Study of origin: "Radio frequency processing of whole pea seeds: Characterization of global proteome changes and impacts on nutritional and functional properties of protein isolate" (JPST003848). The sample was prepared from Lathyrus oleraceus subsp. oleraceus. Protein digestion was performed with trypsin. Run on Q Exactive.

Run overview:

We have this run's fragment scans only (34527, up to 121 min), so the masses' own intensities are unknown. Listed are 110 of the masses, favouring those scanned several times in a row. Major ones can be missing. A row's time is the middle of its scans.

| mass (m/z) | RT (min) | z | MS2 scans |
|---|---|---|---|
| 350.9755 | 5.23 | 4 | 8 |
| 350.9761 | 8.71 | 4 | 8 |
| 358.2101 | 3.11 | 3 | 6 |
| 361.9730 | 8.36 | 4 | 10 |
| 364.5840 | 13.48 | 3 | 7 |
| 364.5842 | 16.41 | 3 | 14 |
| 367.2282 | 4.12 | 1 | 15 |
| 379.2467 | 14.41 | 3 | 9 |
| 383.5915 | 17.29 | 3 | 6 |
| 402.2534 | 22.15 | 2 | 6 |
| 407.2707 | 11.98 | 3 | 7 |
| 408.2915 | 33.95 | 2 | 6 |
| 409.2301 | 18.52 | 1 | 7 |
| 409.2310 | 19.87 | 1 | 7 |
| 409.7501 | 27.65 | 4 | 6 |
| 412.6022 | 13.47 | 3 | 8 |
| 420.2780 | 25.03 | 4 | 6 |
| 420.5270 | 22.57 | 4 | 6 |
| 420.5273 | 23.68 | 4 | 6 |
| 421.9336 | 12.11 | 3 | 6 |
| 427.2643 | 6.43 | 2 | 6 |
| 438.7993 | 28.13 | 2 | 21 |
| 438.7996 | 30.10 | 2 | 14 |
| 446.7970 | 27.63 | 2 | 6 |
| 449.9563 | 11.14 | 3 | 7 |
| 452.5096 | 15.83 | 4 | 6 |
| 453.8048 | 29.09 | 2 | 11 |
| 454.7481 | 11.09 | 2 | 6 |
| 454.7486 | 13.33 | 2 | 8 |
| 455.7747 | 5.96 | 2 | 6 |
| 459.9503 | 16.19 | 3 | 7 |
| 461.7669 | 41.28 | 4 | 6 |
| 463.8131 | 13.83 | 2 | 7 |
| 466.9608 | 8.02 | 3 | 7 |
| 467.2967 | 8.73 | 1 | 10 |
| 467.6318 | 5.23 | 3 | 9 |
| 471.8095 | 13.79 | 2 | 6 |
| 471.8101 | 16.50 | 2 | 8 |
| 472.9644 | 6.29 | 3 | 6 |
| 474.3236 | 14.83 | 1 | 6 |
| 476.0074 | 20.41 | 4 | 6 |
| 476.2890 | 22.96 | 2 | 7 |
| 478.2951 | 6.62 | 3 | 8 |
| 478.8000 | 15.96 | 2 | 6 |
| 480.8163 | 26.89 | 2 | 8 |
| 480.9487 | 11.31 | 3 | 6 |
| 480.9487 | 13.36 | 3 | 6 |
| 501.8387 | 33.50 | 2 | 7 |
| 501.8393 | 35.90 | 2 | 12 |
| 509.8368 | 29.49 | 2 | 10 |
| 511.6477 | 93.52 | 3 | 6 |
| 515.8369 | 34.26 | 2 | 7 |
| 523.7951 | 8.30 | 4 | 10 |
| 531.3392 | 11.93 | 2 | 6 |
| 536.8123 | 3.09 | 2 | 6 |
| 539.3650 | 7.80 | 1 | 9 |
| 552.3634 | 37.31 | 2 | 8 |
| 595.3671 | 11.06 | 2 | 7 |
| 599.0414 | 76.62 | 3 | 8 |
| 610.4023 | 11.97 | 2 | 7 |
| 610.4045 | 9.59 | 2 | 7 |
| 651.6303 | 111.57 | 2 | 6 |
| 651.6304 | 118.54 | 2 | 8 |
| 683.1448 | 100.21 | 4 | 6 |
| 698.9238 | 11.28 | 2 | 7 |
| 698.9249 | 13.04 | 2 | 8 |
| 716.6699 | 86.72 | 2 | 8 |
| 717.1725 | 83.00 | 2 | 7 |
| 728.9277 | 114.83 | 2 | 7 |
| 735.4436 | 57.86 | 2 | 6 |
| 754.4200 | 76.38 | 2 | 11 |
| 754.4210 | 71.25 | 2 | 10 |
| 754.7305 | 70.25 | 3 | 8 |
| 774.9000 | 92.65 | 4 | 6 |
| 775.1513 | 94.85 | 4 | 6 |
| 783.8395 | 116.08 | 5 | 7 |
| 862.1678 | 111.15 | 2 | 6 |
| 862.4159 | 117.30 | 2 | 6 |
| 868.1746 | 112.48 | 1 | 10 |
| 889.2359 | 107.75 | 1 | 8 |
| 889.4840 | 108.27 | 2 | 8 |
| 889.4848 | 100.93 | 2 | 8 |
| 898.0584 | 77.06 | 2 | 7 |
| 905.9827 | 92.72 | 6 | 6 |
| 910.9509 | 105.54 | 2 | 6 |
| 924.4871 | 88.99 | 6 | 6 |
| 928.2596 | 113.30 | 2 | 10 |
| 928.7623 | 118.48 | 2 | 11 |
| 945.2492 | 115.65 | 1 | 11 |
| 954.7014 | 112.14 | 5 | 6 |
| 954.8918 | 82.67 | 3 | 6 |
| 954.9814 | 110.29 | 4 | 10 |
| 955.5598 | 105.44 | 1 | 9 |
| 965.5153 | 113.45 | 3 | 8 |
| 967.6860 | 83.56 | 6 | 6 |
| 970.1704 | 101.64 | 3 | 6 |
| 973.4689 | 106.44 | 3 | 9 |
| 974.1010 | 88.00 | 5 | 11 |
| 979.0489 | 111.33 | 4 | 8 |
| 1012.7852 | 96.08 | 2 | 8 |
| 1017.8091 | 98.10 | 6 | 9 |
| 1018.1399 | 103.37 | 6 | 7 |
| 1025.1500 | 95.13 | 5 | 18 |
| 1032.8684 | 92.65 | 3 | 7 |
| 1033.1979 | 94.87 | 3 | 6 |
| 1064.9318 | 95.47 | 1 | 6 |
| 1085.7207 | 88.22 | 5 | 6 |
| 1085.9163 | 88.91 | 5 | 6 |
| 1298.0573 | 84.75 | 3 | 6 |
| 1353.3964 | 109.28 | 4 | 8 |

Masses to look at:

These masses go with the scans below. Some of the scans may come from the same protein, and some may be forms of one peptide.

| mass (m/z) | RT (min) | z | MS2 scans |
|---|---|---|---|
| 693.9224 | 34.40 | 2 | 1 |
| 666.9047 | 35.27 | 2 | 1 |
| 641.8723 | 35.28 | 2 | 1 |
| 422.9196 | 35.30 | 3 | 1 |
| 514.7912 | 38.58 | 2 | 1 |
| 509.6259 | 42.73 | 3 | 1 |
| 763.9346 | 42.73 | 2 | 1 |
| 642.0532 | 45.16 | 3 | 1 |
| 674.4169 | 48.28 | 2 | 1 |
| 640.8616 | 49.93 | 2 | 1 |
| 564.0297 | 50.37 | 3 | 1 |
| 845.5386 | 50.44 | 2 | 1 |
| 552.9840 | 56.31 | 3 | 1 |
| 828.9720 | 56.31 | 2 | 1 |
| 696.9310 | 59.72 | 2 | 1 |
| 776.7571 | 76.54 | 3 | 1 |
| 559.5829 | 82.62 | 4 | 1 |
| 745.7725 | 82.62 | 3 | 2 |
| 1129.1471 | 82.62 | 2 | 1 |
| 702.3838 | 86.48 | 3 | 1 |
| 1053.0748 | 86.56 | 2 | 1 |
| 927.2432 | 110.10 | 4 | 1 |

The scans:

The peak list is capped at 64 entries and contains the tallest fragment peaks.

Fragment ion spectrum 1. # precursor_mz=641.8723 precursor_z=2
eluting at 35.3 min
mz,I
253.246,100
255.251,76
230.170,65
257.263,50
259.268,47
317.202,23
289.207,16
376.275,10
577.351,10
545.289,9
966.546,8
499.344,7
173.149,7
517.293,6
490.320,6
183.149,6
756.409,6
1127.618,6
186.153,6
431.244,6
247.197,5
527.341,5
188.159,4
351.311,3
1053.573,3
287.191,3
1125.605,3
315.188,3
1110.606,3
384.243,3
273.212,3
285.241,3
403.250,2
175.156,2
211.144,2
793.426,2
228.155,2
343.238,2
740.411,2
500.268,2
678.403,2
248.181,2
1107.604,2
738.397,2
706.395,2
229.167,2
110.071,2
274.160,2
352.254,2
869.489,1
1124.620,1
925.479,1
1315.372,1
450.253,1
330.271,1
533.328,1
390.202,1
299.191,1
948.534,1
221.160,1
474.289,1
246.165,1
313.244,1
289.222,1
Suggested sequence: no reliable match

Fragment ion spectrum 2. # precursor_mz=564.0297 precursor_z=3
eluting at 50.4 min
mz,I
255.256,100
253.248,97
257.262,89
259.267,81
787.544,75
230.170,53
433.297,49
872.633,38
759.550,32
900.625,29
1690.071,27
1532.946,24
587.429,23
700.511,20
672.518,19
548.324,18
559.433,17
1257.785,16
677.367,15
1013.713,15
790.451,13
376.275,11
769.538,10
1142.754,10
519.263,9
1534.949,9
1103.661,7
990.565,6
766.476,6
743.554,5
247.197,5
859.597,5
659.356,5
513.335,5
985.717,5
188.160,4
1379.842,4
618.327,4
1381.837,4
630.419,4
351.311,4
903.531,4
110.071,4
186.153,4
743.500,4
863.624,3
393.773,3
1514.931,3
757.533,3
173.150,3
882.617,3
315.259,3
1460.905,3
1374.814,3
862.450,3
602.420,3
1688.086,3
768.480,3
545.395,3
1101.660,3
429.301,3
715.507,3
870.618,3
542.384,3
Suggested sequence: (+229.16)-K(+229.16)LSILEDGK(+229.16)
Estimated probability: 99%
Peak labels:
230.170 → tag ion
376.275 → y1
433.297 → y2
548.324 → y3
559.433 → a1
587.429 → b1
659.356 → y4-18
672.518 → a2
677.367 → y4
700.511 → b2
759.550 → a3
769.538 → b3-18
787.544 → b3
790.451 → y5
872.633 → a4
882.617 → b4-18
900.625 → b4
903.531 → y6
985.717 → a5
990.565 → y7
1013.713 → b5
1142.754 → b6
1257.785 → b7
1690.071 → precursor

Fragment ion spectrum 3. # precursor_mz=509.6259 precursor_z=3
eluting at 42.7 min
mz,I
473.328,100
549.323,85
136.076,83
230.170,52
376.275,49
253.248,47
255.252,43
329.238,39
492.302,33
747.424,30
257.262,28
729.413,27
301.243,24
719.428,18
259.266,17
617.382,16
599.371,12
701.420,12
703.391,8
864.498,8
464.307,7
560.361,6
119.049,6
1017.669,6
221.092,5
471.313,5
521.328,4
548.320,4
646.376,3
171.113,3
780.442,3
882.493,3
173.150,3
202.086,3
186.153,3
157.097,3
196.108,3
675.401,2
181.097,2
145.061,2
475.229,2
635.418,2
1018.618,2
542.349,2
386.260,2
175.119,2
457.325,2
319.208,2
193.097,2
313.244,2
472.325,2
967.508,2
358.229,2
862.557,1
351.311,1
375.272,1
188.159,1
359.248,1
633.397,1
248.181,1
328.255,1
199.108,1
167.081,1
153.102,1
Suggested sequence: (+229.16)-VYGPTYGSPK(+229.16)
Estimated probability: 99%
Peak labels:
136.076 → imm Y
145.061 → internal-GS
171.113 → internal-PT-28
181.097 → internal-PT-18
193.097 → internal-YG-28
199.108 → internal-PT
221.092 → internal-YG
230.170 → tag ion
301.243 → a1
329.238 → b1
359.248 → y1-17
376.275 → y1
464.307 → a2
473.328 → y2
492.302 → b2
521.328 → a3
542.349 → y3-18
549.323 → b3
560.361 → y3
599.371 → y4-18
617.382 → y4
646.376 → b4
719.428 → a5
729.413 → b5-18
747.424 → b5
780.442 → y5
967.508 → b7

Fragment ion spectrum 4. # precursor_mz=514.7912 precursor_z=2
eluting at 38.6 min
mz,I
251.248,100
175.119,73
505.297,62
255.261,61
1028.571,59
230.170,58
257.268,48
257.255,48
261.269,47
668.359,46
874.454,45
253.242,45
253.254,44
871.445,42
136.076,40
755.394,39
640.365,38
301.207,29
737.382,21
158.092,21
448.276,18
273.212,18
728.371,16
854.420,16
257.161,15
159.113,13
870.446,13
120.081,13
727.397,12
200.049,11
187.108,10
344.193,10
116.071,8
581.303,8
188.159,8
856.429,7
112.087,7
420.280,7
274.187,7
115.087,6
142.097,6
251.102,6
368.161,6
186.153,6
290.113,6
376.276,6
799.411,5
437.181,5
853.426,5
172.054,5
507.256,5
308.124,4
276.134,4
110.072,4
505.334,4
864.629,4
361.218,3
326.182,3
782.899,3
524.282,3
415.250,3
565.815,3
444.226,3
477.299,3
Suggested sequence: (+229.16)-AFGYSVR
Estimated probability: 99%
Peak labels:
112.087 → imm R-17
120.081 → imm F
136.076 → imm Y
158.092 → y1-17
175.119 → y1
230.170 → tag ion
257.161 → y2-17
273.212 → a1
274.187 → y2
290.113 → internal-GYS-18
301.207 → b1
308.124 → internal-GYS
344.193 → y3-17
361.218 → y3
368.161 → internal-FGY
420.280 → a2
448.276 → b2
477.299 → a3
505.297 → b3
507.256 → y4-17
524.282 → y4
581.303 → y5
640.365 → a4
668.359 → b4
727.397 → a5
728.371 → y6
737.382 → b5-18
755.394 → b5
1028.571 → precursor

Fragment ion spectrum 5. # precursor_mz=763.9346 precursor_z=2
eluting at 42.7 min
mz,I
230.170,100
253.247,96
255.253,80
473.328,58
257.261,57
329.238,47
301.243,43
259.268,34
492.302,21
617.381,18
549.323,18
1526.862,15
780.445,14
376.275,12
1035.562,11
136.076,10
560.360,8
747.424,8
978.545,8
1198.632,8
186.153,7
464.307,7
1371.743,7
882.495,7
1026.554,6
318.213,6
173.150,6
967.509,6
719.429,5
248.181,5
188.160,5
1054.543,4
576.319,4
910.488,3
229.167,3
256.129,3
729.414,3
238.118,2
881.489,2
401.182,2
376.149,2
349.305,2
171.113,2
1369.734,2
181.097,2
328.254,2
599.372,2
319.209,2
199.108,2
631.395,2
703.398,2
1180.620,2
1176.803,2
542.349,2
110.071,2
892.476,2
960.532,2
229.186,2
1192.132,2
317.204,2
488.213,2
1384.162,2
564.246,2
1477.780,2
Same neutral mass as scan 3, in a different charge state and at about the same time. Recurring here: scan 3's b3, b5, b7, y1, y2, y3, y4 and y5.
Suggested sequence: (+229.16)-VYGPTYGSPK(+229.16)
Estimated probability: 99%
Peak labels:
136.076 → imm Y
230.170 → tag ion
238.118 → internal-GPT-18
256.129 → internal-GPT
301.243 → a1
329.238 → b1
376.275 → y1
464.307 → a2
473.328 → y2
492.302 → b2
542.349 → y3-18
549.323 → b3
560.360 → y3
599.372 → y4-18
617.381 → y4
719.429 → a5
729.414 → b5-18
747.424 → b5
780.445 → y5
881.489 → y6
882.495 → a6
892.476 → b6-18
910.488 → b6
960.532 → y7-18
967.509 → b7
978.545 → y7
1035.562 → y8
1054.543 → b8
1180.620 → y9-18
1198.632 → y9
1526.862 → precursor

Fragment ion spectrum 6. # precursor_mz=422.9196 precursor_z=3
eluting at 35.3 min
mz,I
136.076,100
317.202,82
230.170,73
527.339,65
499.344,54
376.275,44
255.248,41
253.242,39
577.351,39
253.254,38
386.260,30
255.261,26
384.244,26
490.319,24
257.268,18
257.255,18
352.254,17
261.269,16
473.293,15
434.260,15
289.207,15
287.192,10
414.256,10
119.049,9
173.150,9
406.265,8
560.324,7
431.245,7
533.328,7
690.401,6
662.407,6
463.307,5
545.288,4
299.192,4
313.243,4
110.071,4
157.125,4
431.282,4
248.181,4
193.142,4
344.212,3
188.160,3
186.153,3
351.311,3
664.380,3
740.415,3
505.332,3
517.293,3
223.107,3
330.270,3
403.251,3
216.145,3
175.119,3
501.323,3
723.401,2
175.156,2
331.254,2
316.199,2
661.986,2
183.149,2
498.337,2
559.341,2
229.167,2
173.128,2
Suggested sequence: (+229.16)-SPYLSNK(+229.16)
Estimated probability: 70%
Close rivals: (+229.16)-SPLYSNK(+229.16) (25%)
The peaks leave doubt about the order of one residue pair.
Peak labels (first sequence):
136.076 → imm Y
230.170 → tag ion
289.207 → a1
317.202 → b1
376.275 → y1
386.260 → a2
414.256 → b2
473.293 → y2-17
490.319 → y2
559.341 → y3-18
560.324 → y3-17
577.351 → y3
662.407 → a4
690.401 → b4

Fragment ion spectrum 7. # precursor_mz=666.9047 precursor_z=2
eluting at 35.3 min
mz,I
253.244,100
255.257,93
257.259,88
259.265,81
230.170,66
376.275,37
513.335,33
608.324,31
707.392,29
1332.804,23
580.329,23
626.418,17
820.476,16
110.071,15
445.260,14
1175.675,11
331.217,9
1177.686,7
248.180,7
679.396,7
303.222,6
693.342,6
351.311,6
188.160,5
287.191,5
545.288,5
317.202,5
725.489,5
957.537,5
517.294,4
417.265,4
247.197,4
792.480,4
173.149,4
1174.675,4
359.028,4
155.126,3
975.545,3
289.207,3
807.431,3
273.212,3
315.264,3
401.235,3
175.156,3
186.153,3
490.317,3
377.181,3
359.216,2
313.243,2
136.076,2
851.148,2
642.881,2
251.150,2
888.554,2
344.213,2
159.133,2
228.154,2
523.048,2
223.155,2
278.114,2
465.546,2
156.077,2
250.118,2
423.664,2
Suggested sequence: (+229.16)-TNYVLHK(+229.16)
Estimated probability: 99%
Peak labels:
110.071 → imm H
136.076 → imm Y
230.170 → tag ion
303.222 → a1
331.217 → b1
376.275 → y1
377.181 → internal-NYV
417.265 → a2
445.260 → b2
513.335 → y2
580.329 → a3
608.324 → b3
626.418 → y3
679.396 → a4
707.392 → b4
725.489 → y4
792.480 → a5
820.476 → b5
888.554 → y5
957.537 → b6
1332.804 → precursor

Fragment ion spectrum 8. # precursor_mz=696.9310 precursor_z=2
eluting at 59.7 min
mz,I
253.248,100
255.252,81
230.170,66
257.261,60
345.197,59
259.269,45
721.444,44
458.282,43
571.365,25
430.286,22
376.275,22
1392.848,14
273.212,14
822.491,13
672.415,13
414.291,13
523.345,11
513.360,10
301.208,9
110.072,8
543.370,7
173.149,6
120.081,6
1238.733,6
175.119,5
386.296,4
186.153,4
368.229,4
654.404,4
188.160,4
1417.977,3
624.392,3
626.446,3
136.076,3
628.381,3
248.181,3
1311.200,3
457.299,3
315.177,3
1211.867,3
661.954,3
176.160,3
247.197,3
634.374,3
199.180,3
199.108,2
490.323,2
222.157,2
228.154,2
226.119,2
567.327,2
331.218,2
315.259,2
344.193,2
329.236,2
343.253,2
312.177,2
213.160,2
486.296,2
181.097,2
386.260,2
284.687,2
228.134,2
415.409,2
Suggested sequence: (+229.16)-DLITPTFK(+229.16)
Estimated probability: 99%
Peak labels:
120.081 → imm F
230.170 → tag ion
345.197 → b1
376.275 → y1
430.286 → a2
458.282 → b2
523.345 → y2
543.370 → a3
571.365 → b3
624.392 → y3
654.404 → b4-18
672.415 → b4
721.444 → y4
822.491 → y5
1392.848 → precursor

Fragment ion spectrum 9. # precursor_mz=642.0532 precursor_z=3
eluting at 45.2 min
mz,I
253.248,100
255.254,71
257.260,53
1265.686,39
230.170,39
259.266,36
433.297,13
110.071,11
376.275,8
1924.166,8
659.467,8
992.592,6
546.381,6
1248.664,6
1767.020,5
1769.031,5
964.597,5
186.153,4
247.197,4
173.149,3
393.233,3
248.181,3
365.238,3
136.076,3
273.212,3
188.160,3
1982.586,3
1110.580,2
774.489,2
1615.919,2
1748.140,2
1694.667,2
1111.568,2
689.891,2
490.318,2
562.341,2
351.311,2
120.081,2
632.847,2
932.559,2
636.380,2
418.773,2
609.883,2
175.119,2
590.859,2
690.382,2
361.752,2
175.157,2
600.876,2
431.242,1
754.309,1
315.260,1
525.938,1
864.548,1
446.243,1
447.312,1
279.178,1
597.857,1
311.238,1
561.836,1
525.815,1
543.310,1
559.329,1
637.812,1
Suggested sequence: (+229.16)-YK(+229.16)NQGTDLLGK(+229.16)
Estimated probability: 99%
Peak labels:
136.076 → imm Y
230.170 → tag ion
365.238 → a1
376.275 → y1
393.233 → b1
433.297 → y2
546.381 → y3
636.380 → precursor-17^3
659.467 → y4
689.891 → b8^2
774.489 → y5
932.559 → y7
964.597 → a4
992.592 → b4
1248.664 → b7-17
1265.686 → b7

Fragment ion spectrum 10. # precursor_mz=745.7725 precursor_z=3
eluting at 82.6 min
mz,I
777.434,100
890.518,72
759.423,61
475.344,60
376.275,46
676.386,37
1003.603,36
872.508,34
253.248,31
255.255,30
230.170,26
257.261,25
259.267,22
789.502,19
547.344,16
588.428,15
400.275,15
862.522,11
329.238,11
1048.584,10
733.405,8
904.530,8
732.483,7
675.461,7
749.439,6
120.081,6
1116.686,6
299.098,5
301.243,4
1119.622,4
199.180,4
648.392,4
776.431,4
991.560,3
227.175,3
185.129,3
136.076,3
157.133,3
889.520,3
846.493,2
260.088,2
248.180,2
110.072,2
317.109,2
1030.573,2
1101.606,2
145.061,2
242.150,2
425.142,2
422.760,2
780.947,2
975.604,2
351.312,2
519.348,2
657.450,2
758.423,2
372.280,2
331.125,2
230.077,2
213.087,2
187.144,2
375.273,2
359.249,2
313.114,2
Suggested sequence: (+229.16)-VAFETIILAGSDGGSIVK(+229.16)
Estimated probability: 99%
Peak labels:
120.081 → imm F
145.061 → internal-GS
157.133 → internal-LA-28
185.129 → internal-LA
199.180 → internal-II-28
227.175 → internal-II
230.077 → internal-DGG
230.170 → tag ion
242.150 → internal-LAG
260.088 → internal-GSD
301.243 → a1
317.109 → internal-GSDG
329.238 → b1
331.125 → internal-AGSD
359.249 → y1-17
372.280 → a2
376.275 → y1
400.275 → b2
475.344 → y2
519.348 → a3
547.344 → b3
588.428 → y3
648.392 → a4
657.450 → y4-18
675.461 → y4
676.386 → b4
732.483 → y5
749.439 → a5
759.423 → b5-18
777.434 → b5
789.502 → y6
862.522 → a6
872.508 → b6-18
890.518 → b6
904.530 → y7
975.604 → a7
991.560 → y8
1003.603 → b7
1030.573 → y9-18
1048.584 → y9
1101.606 → y10-18
1116.686 → b8
1119.622 → y10

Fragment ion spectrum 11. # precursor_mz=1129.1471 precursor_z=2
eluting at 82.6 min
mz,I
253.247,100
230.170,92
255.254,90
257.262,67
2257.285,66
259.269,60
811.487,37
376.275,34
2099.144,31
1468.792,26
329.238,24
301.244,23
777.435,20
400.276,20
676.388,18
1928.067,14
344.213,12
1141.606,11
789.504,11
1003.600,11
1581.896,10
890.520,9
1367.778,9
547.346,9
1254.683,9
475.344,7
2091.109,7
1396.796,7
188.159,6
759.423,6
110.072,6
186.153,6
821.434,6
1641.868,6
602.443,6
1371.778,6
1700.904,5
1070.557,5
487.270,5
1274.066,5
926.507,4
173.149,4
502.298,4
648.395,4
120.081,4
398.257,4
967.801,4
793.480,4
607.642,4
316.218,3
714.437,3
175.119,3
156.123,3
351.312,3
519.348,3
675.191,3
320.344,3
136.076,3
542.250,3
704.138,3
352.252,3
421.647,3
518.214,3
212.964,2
Compared with scan 10, the neutral mass is about 21.98 Da heavier. Recurring here: that scan's b3, b4, b5, b6, b7, y1, y2 and y6. Shifted by that mass: that scan's y7 to 926.507, y9 to 1070.557, y10 to 1141.606.
Suggested sequence: (+229.16)-VAFETIILAGSDGGSIVK(+229.16) with a sodium ion in place of a proton (+21.982 Da); the site is not settled
Estimated probability: 90%
Peak labels:
120.081 → imm F
230.170 → tag ion
301.244 → a1
329.238 → b1
376.275 → y1
400.276 → b2
475.344 → y2
519.348 → a3
547.346 → b3
648.395 → a4
676.388 → b4
759.423 → b5-18
777.435 → b5
789.504 → y6
890.520 → b6
926.507 → y7
1003.600 → b7
1070.557 → y9
1141.606 → y10
1254.683 → y11
1367.778 → y12
1468.792 → b12
1581.896 → y14
2257.285 → precursor

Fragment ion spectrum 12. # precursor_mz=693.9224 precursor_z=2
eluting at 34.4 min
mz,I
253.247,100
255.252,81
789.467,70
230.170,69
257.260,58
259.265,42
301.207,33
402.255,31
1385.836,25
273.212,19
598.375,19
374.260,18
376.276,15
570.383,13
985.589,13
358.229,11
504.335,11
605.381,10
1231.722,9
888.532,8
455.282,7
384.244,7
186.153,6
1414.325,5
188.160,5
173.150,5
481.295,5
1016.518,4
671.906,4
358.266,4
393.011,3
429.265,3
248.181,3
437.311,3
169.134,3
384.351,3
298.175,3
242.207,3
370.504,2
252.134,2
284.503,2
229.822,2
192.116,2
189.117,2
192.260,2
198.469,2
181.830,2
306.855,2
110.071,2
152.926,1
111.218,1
Suggested sequence: (+229.16)-ATPVPSTQK(+229.16)
Estimated probability: 99%
Peak labels:
230.170 → tag ion
273.212 → a1
298.175 → internal-TPV
301.207 → b1
358.266 → y1-18
374.260 → a2
376.276 → y1
384.244 → b2-18
402.255 → b2
481.295 → b3-18
504.335 → y2
570.383 → a4
598.375 → b4
605.381 → y3
789.467 → y5
888.532 → y6
985.589 → y7

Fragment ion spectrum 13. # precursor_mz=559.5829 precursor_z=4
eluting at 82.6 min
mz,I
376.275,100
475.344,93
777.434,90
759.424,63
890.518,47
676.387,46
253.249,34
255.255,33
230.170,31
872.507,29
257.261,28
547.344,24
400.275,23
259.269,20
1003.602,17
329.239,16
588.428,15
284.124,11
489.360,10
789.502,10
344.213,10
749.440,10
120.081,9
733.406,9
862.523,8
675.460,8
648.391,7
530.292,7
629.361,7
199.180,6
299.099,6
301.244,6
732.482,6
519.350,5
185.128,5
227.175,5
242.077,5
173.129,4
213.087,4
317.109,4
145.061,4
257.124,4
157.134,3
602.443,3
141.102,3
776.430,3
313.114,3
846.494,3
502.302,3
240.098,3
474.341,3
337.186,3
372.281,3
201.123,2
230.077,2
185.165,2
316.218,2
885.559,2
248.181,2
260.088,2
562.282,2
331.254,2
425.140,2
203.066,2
Same neutral mass as scan 10, in a different charge state and at about the same time. Recurring here: that scan's b6, b7, y1, y2, y3, y4, y5 and y6.
Suggested sequence: (+229.16)-VAFETIILAGSDGGSIVK(+229.16)
Estimated probability: 99%
Peak labels:
120.081 → imm F
145.061 → internal-GS
157.134 → internal-LA-28
173.129 → internal-SI-28
185.128 → internal-LA
199.180 → internal-II-28
201.123 → internal-SI
203.066 → internal-SD
227.175 → internal-II
230.077 → internal-DGG
230.170 → tag ion
242.077 → internal-GSD-18
260.088 → internal-GSD
301.244 → a1
317.109 → internal-GSDG
329.239 → b1
372.281 → a2
376.275 → y1
400.275 → b2
475.344 → y2
519.350 → a3
547.344 → b3
588.428 → y3
648.391 → a4
675.460 → y4
676.387 → b4
732.482 → y5
749.440 → a5
759.424 → b5-18
777.434 → b5
789.502 → y6
862.523 → a6
872.507 → b6-18
890.518 → b6
1003.602 → b7

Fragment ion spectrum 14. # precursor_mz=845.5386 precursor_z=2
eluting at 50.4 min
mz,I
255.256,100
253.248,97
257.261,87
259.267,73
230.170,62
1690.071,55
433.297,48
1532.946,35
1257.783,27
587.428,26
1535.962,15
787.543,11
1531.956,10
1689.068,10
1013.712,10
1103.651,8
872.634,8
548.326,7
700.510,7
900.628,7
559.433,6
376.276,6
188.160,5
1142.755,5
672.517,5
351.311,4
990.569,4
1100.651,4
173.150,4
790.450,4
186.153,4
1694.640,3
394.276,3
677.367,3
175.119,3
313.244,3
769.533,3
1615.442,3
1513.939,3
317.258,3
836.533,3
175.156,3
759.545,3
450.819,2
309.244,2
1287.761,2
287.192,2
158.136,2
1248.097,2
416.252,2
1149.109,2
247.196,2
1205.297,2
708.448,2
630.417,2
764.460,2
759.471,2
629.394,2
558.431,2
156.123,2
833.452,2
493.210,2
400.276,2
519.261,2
Same neutral mass as scan 2, at another charge and at about the same time. Shared peaks include that scan's b6, b7, y1, y2, y3, y4, y5 and y7.
Suggested sequence: (+229.16)-K(+229.16)LSILEDGK(+229.16)
Estimated probability: 99%
Peak labels:
230.170 → tag ion
376.276 → y1
433.297 → y2
450.819 → b4^2
548.326 → y3
559.433 → a1
587.428 → b1
629.394 → b7^2
672.517 → a2
677.367 → y4
700.510 → b2
759.545 → a3
769.533 → b3-18
787.543 → b3
790.450 → y5
836.533 → precursor-18^2
872.634 → a4
900.628 → b4
990.569 → y7
1013.712 → b5
1103.651 → y8
1142.755 → b6
1257.783 → b7
1690.071 → precursor

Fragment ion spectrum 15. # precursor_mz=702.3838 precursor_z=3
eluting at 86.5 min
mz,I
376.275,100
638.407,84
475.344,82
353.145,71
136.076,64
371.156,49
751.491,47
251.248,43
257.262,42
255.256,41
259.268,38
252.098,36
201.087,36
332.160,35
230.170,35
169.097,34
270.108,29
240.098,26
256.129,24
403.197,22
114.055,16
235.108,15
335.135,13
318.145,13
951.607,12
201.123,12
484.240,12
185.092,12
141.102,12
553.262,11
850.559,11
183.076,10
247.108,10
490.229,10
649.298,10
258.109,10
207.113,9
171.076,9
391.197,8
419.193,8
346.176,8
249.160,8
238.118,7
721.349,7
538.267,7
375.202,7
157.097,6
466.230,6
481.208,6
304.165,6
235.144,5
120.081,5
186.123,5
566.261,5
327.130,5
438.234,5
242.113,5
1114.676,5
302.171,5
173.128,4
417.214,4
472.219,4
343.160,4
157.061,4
Suggested sequence: (+42.01)-ASSTISPAYAYTVLYVK(+229.16)
Estimated probability: 99%
Peak labels:
114.055 → b1
136.076 → imm Y
141.102 → internal-PA-28
157.097 → internal-SP-28
169.097 → internal-PA
173.128 → internal-IS-28
183.076 → b2-18
185.092 → internal-SP
201.087 → b2
201.123 → internal-IS
207.113 → internal-AY-28
230.170 → tag ion
235.108 → internal-AY
238.118 → internal-SPA-18
256.129 → internal-SPA
270.108 → b3-18
302.171 → internal-STI
332.160 → internal-PAY
371.156 → b4-18
376.275 → y1
403.197 → internal-PAYA
419.193 → internal-SPAY
475.344 → y2
484.240 → b5-18
566.261 → internal-PAYAY
638.407 → y3
751.491 → y4
850.559 → y5
951.607 → y6
1114.676 → y7

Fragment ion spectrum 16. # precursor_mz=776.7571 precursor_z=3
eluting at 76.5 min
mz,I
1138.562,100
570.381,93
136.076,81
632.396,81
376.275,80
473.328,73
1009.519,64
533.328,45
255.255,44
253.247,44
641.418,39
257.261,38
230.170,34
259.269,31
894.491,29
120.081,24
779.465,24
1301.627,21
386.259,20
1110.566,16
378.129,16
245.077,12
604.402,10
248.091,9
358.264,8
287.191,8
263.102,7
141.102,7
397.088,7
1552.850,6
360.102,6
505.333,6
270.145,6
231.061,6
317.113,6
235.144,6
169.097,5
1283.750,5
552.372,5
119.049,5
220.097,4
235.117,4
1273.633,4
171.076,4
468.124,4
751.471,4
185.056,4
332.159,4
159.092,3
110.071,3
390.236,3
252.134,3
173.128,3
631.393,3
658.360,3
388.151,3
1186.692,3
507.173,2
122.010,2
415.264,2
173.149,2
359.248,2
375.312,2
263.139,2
Suggested sequence: (+229.16)-GVFVFDDEYVSTVAPPK(+229.16)
Estimated probability: 99%
Peak labels:
120.081 → imm F
136.076 → imm Y
141.102 → internal-AP-28
169.097 → internal-AP
230.170 → tag ion
231.061 → internal-DD
235.144 → internal-YV-28
245.077 → internal-DE
263.102 → internal-FD
263.139 → internal-YV
287.191 → b1
358.264 → a2
359.248 → y1-17
360.102 → internal-DDE
376.275 → y1
378.129 → internal-FDD
386.259 → b2
473.328 → y2
505.333 → a3
507.173 → internal-FDDE
533.328 → b3
552.372 → y3-18
570.381 → y3
604.402 → a4
632.396 → b4
641.418 → y4
751.471 → a5
779.465 → b5
894.491 → b6
1009.519 → b7
1110.566 → a8
1138.562 → b8
1273.633 → a9
1301.627 → b9

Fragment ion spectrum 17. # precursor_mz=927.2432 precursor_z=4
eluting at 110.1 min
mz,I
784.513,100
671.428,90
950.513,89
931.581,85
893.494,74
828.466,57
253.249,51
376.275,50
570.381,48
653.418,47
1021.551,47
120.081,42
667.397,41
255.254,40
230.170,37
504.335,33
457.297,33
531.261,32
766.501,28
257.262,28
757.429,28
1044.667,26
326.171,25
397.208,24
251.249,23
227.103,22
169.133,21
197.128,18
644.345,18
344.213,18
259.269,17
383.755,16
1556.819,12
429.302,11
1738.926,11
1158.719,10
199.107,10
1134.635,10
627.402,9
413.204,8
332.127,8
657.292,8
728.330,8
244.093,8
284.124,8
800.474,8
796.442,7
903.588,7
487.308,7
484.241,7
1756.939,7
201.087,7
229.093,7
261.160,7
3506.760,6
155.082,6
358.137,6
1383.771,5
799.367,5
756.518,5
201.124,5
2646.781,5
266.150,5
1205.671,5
Suggested sequence: (+229.16)-NLLTLFLNNEGDISPVEAMEAAIAGPEYQK(+229.16)
Estimated probability: 99%
Peak labels:
120.081 → imm F
155.082 → internal-GP
169.133 → internal-PV-28
197.128 → internal-PV
199.107 → internal-PE-28
201.087 → internal-EA
201.124 → internal-IS
227.103 → internal-PE
229.093 → internal-NN
230.170 → tag ion
244.093 → internal-NE
261.160 → internal-LF
284.124 → internal-GPE
326.171 → internal-PVE
332.127 → internal-EAM
344.213 → b1
358.137 → internal-NNE
376.275 → y1
397.208 → internal-PVEA
413.204 → internal-DISP
429.302 → a2
457.297 → b2
487.308 → y2-17
504.335 → y2
570.381 → b3
653.418 → b4-18
657.292 → internal-PVEAME
667.397 → y3
671.428 → b4
756.518 → a5
766.501 → b5-18
784.513 → b5
796.442 → y4
893.494 → y5
903.588 → a6
931.581 → b6
950.513 → y6
1021.551 → y7
1044.667 → b7
1134.635 → y8
1205.671 → y9
1383.771 → b10-18
1556.819 → b12-17
1756.939 → b14-17

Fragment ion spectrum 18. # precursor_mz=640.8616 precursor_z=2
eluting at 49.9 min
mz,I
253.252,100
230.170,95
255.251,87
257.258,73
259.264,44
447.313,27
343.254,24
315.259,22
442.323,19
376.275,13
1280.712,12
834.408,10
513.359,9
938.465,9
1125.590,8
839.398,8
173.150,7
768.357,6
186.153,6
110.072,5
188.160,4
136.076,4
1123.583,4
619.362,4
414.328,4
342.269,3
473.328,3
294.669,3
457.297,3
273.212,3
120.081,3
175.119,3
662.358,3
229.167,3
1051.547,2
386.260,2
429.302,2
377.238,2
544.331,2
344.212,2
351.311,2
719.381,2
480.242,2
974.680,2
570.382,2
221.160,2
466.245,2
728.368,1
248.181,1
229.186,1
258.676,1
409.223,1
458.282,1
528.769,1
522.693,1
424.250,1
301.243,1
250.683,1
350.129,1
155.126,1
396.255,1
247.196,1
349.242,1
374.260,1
Suggested sequence: [+229.1629]-IVAC[+45.9877]GDAK[+229.1629]
Estimated probability: 90%
Peak labels:
230.170 → tag ion
315.259 → a1
343.254 → b1
376.275 → y1
414.328 → a2
429.302 → y2-18
442.323 → b2
447.313 → y2
513.359 → b3
544.331 → y3-18
619.362 → y4
662.358 → b4
719.381 → b5
768.357 → y5
834.408 → b6
839.398 → y6
938.465 → y7
1280.712 → precursor

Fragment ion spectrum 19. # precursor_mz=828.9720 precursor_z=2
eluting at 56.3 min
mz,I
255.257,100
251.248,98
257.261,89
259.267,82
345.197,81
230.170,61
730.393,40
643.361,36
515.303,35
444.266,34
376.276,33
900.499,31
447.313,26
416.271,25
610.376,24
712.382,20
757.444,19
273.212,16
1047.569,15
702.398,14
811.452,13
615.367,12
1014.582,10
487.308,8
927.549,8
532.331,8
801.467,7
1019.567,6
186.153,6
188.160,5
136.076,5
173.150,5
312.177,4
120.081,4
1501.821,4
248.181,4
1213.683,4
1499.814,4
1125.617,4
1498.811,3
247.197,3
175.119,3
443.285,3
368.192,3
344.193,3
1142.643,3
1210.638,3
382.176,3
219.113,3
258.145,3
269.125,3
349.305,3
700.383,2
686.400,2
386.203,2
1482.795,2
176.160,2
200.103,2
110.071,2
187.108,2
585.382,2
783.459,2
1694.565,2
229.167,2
Suggested sequence: (+229.16)-DVAQSVAFYAK(+229.16)
Estimated probability: 99%
Peak labels:
120.081 → imm F
136.076 → imm Y
187.108 → internal-SV
200.103 → internal-AQ
219.113 → internal-AF
230.170 → tag ion
258.145 → internal-SVA
345.197 → b1
376.276 → y1
382.176 → internal-AFY
386.203 → internal-VAQS
416.271 → a2
444.266 → b2
447.313 → y2
487.308 → a3
515.303 → b3
610.376 → y3
615.367 → a4
643.361 → b4
702.398 → a5
712.382 → b5-18
730.393 → b5
757.444 → y4
811.452 → b6-18
900.499 → b7
927.549 → y6
1014.582 → y7
1019.567 → a8
1047.569 → b8
1125.617 → y8-17
1142.643 → y8
1210.638 → b9
1213.683 → y9

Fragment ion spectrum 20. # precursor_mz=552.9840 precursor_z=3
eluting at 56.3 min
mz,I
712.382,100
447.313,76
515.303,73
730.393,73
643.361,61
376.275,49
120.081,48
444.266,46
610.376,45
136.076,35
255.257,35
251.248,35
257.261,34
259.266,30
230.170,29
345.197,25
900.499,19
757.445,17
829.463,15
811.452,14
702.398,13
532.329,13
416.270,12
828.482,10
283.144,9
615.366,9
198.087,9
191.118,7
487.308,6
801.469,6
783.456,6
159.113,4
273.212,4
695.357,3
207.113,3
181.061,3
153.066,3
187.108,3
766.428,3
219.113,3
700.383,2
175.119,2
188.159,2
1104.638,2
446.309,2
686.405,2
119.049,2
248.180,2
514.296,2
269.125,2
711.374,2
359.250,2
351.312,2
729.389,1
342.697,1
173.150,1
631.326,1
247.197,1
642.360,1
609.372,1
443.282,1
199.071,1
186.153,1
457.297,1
The same neutral mass as scan 19, in a different charge state and at about the same time. Recurring here: scan 19's b3, b4, b5, b7, y1, y2, y3 and y4.
Suggested sequence: (+229.16)-DVAQSVAFYAK(+229.16)
Estimated probability: 99%
Peak labels:
120.081 → imm F
136.076 → imm Y
159.113 → internal-SV-28
187.108 → internal-SV
191.118 → internal-AF-28
219.113 → internal-AF
230.170 → tag ion
345.197 → b1
359.250 → y1-17
376.275 → y1
416.270 → a2
444.266 → b2
447.313 → y2
487.308 → a3
515.303 → b3
610.376 → y3
615.366 → a4
643.361 → b4
702.398 → a5
712.382 → b5-18
730.393 → b5
757.445 → y4
801.469 → a6
811.452 → b6-18
828.482 → y5
829.463 → b6
900.499 → b7

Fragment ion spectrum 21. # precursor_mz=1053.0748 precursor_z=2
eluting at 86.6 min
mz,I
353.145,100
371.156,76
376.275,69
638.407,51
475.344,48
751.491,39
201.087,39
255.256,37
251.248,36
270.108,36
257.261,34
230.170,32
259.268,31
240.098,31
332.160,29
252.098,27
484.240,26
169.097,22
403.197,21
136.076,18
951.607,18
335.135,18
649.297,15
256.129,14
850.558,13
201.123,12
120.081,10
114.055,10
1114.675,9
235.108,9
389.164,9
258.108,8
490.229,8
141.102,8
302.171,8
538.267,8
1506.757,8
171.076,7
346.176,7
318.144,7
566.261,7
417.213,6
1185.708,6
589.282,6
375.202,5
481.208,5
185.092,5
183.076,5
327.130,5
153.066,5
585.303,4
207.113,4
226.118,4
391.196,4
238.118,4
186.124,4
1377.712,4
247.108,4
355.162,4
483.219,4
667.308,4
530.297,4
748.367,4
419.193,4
The same neutral mass as scan 15, at another charge and at about the same time. Shared peaks include that scan's b2, y1, y2, y3, y4, y5, y6 and y7.
Suggested sequence: (+42.01)-ASSTISPAYAYTVLYVK(+229.16)
Estimated probability: 99%
Peak labels:
114.055 → b1
136.076 → imm Y
141.102 → internal-PA-28
169.097 → internal-PA
183.076 → b2-18
185.092 → internal-SP
201.087 → b2
201.123 → internal-IS
207.113 → internal-AY-28
230.170 → tag ion
235.108 → internal-AY
238.118 → internal-SPA-18
256.129 → internal-SPA
270.108 → b3-18
302.171 → internal-STI
332.160 → internal-PAY
371.156 → b4-18
376.275 → y1
389.164 → b4
403.197 → internal-PAYA
419.193 → internal-SPAY
475.344 → y2
484.240 → b5-18
566.261 → internal-PAYAY
589.282 → b6
638.407 → y3
667.308 → internal-PAYAYT
751.491 → y4
850.558 → y5
951.607 → y6
1114.675 → y7
1185.708 → y8

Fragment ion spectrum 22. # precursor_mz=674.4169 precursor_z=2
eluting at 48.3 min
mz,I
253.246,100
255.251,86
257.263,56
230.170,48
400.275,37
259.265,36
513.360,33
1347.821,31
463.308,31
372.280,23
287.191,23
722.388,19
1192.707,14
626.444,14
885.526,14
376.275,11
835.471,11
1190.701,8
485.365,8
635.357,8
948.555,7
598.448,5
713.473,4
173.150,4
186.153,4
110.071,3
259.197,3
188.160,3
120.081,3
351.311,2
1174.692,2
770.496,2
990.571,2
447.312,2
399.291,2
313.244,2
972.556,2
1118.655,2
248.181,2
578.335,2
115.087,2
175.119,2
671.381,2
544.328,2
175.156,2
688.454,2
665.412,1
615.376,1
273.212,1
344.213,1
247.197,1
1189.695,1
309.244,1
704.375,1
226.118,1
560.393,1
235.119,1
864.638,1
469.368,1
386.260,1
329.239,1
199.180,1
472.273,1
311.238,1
Suggested sequence: (+229.16)-GILISGDSK(+229.16)
Estimated probability: 99%
Peak labels:
230.170 → tag ion
259.197 → a1
287.191 → b1
372.280 → a2
376.275 → y1
400.275 → b2
463.308 → y2
485.365 → a3
513.360 → b3
578.335 → y3
598.448 → a4
626.444 → b4
635.357 → y4
665.412 → precursor-18^2
704.375 → y5-18
713.473 → b5
722.388 → y5
770.496 → b6
835.471 → y6
885.526 → b7
948.555 → y7
972.556 → b8
1347.821 → precursor

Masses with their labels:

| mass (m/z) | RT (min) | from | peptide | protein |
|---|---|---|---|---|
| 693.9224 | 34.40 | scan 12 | (+229.16)-ATPVPSTQK(+229.16) | Plant/T31B5-30 protein (A0A9D5BCE7) |
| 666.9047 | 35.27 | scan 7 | (+229.16)-TNYVLHK(+229.16) | ABA-responsive protein ABR17 (Q06931) |
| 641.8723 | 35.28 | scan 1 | not assigned | - |
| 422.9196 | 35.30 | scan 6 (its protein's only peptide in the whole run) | (+229.16)-SPYLSNK(+229.16) (uncertain) | DUF4283 domain-containing protein (A0A9D5AP58), if the peptide is right (rests on one peptide) |
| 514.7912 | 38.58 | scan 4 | (+229.16)-AFGYSVR | VOC domain-containing protein (A0A9D4VV01) |
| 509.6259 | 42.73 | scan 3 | (+229.16)-VYGPTYGSPK(+229.16) | glutathione transferase (A0A9D5AFS8) |
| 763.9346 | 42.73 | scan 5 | (+229.16)-VYGPTYGSPK(+229.16) | glutathione transferase (A0A9D5AFS8) |
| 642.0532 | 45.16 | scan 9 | (+229.16)-YK(+229.16)NQGTDLLGK(+229.16) | glutathione transferase (A0A9D5AFS8) |
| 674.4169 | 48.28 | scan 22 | (+229.16)-GILISGDSK(+229.16) | Actin-interacting protein 1-2 (A0A9D4VGM4) |
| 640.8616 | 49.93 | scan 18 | [+229.1629]-IVAC[+45.9877]GDAK[+229.1629] | Actin-interacting protein 1-2 (A0A9D4VGM4) |
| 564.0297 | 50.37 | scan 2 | (+229.16)-K(+229.16)LSILEDGK(+229.16) | ABA-responsive protein ABR17 (Q06931) |
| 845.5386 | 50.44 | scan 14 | (+229.16)-K(+229.16)LSILEDGK(+229.16) | ABA-responsive protein ABR17 (Q06931) |
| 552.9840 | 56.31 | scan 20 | (+229.16)-DVAQSVAFYAK(+229.16) | VOC domain-containing protein (A0A9D4VV01) |
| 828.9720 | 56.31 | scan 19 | (+229.16)-DVAQSVAFYAK(+229.16) | VOC domain-containing protein (A0A9D4VV01) |
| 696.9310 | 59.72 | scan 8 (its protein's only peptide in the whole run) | (+229.16)-DLITPTFK(+229.16) | Long-chain-fatty-acid--CoA ligase (A0A9D5BD63) (rests on one peptide) |
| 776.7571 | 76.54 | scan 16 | (+229.16)-GVFVFDDEYVSTVAPPK(+229.16) | ABA-responsive protein ABR17 (Q06931) |
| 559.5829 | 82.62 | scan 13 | (+229.16)-VAFETIILAGSDGGSIVK(+229.16) | ABA-responsive protein ABR17 (Q06931) |
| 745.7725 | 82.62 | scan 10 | (+229.16)-VAFETIILAGSDGGSIVK(+229.16) | ABA-responsive protein ABR17 (Q06931) |
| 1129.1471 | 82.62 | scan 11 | (+229.16)-VAFETIILAGSDGGSIVK(+229.16) + a sodium ion in place of a proton (+21.982 Da) (site open) | ABA-responsive protein ABR17 (Q06931) |
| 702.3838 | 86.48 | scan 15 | (+42.01)-ASSTISPAYAYTVLYVK(+229.16) | VOC domain-containing protein (A0A9D4VV01) |
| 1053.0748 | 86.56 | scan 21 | (+42.01)-ASSTISPAYAYTVLYVK(+229.16) | VOC domain-containing protein (A0A9D4VV01) |
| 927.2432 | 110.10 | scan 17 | (+229.16)-NLLTLFLNNEGDISPVEAMEAAIAGPEYQK(+229.16) | Plant/T31B5-30 protein (A0A9D5BCE7) |

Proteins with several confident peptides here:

- Scans 2, 7, 10, 11, 13, 14 and 16: 4 peptides of ABA-responsive protein ABR17 (Q06931). These scans cover residues 2-18, 55-70 and 98-115 of its 157 residues.
- Scans 3, 5 and 9: 2 peptides of glutathione transferase (KIW84_055426, A0A9D5AFS8). These scans cover residues 5-14 and 67-77 of its 205 residues.
- Scans 4, 15, 19, 20 and 21: 3 peptides of VOC domain-containing protein (KIW84_075951, A0A9D4VV01). These scans cover residues 2-36 of its 142 residues.
- Scans 12 and 17: 2 peptides of Plant/T31B5-30 protein (KIW84_023854, A0A9D5BCE7). These scans cover residues 618-626 and 637-666 of its 671 residues.
- Scans 18 and 22: 2 peptides of Actin-interacting protein 1-2 (KIW84_070124, A0A9D4VGM4). These scans cover residues 21-29 and 117-124 of its 307 residues.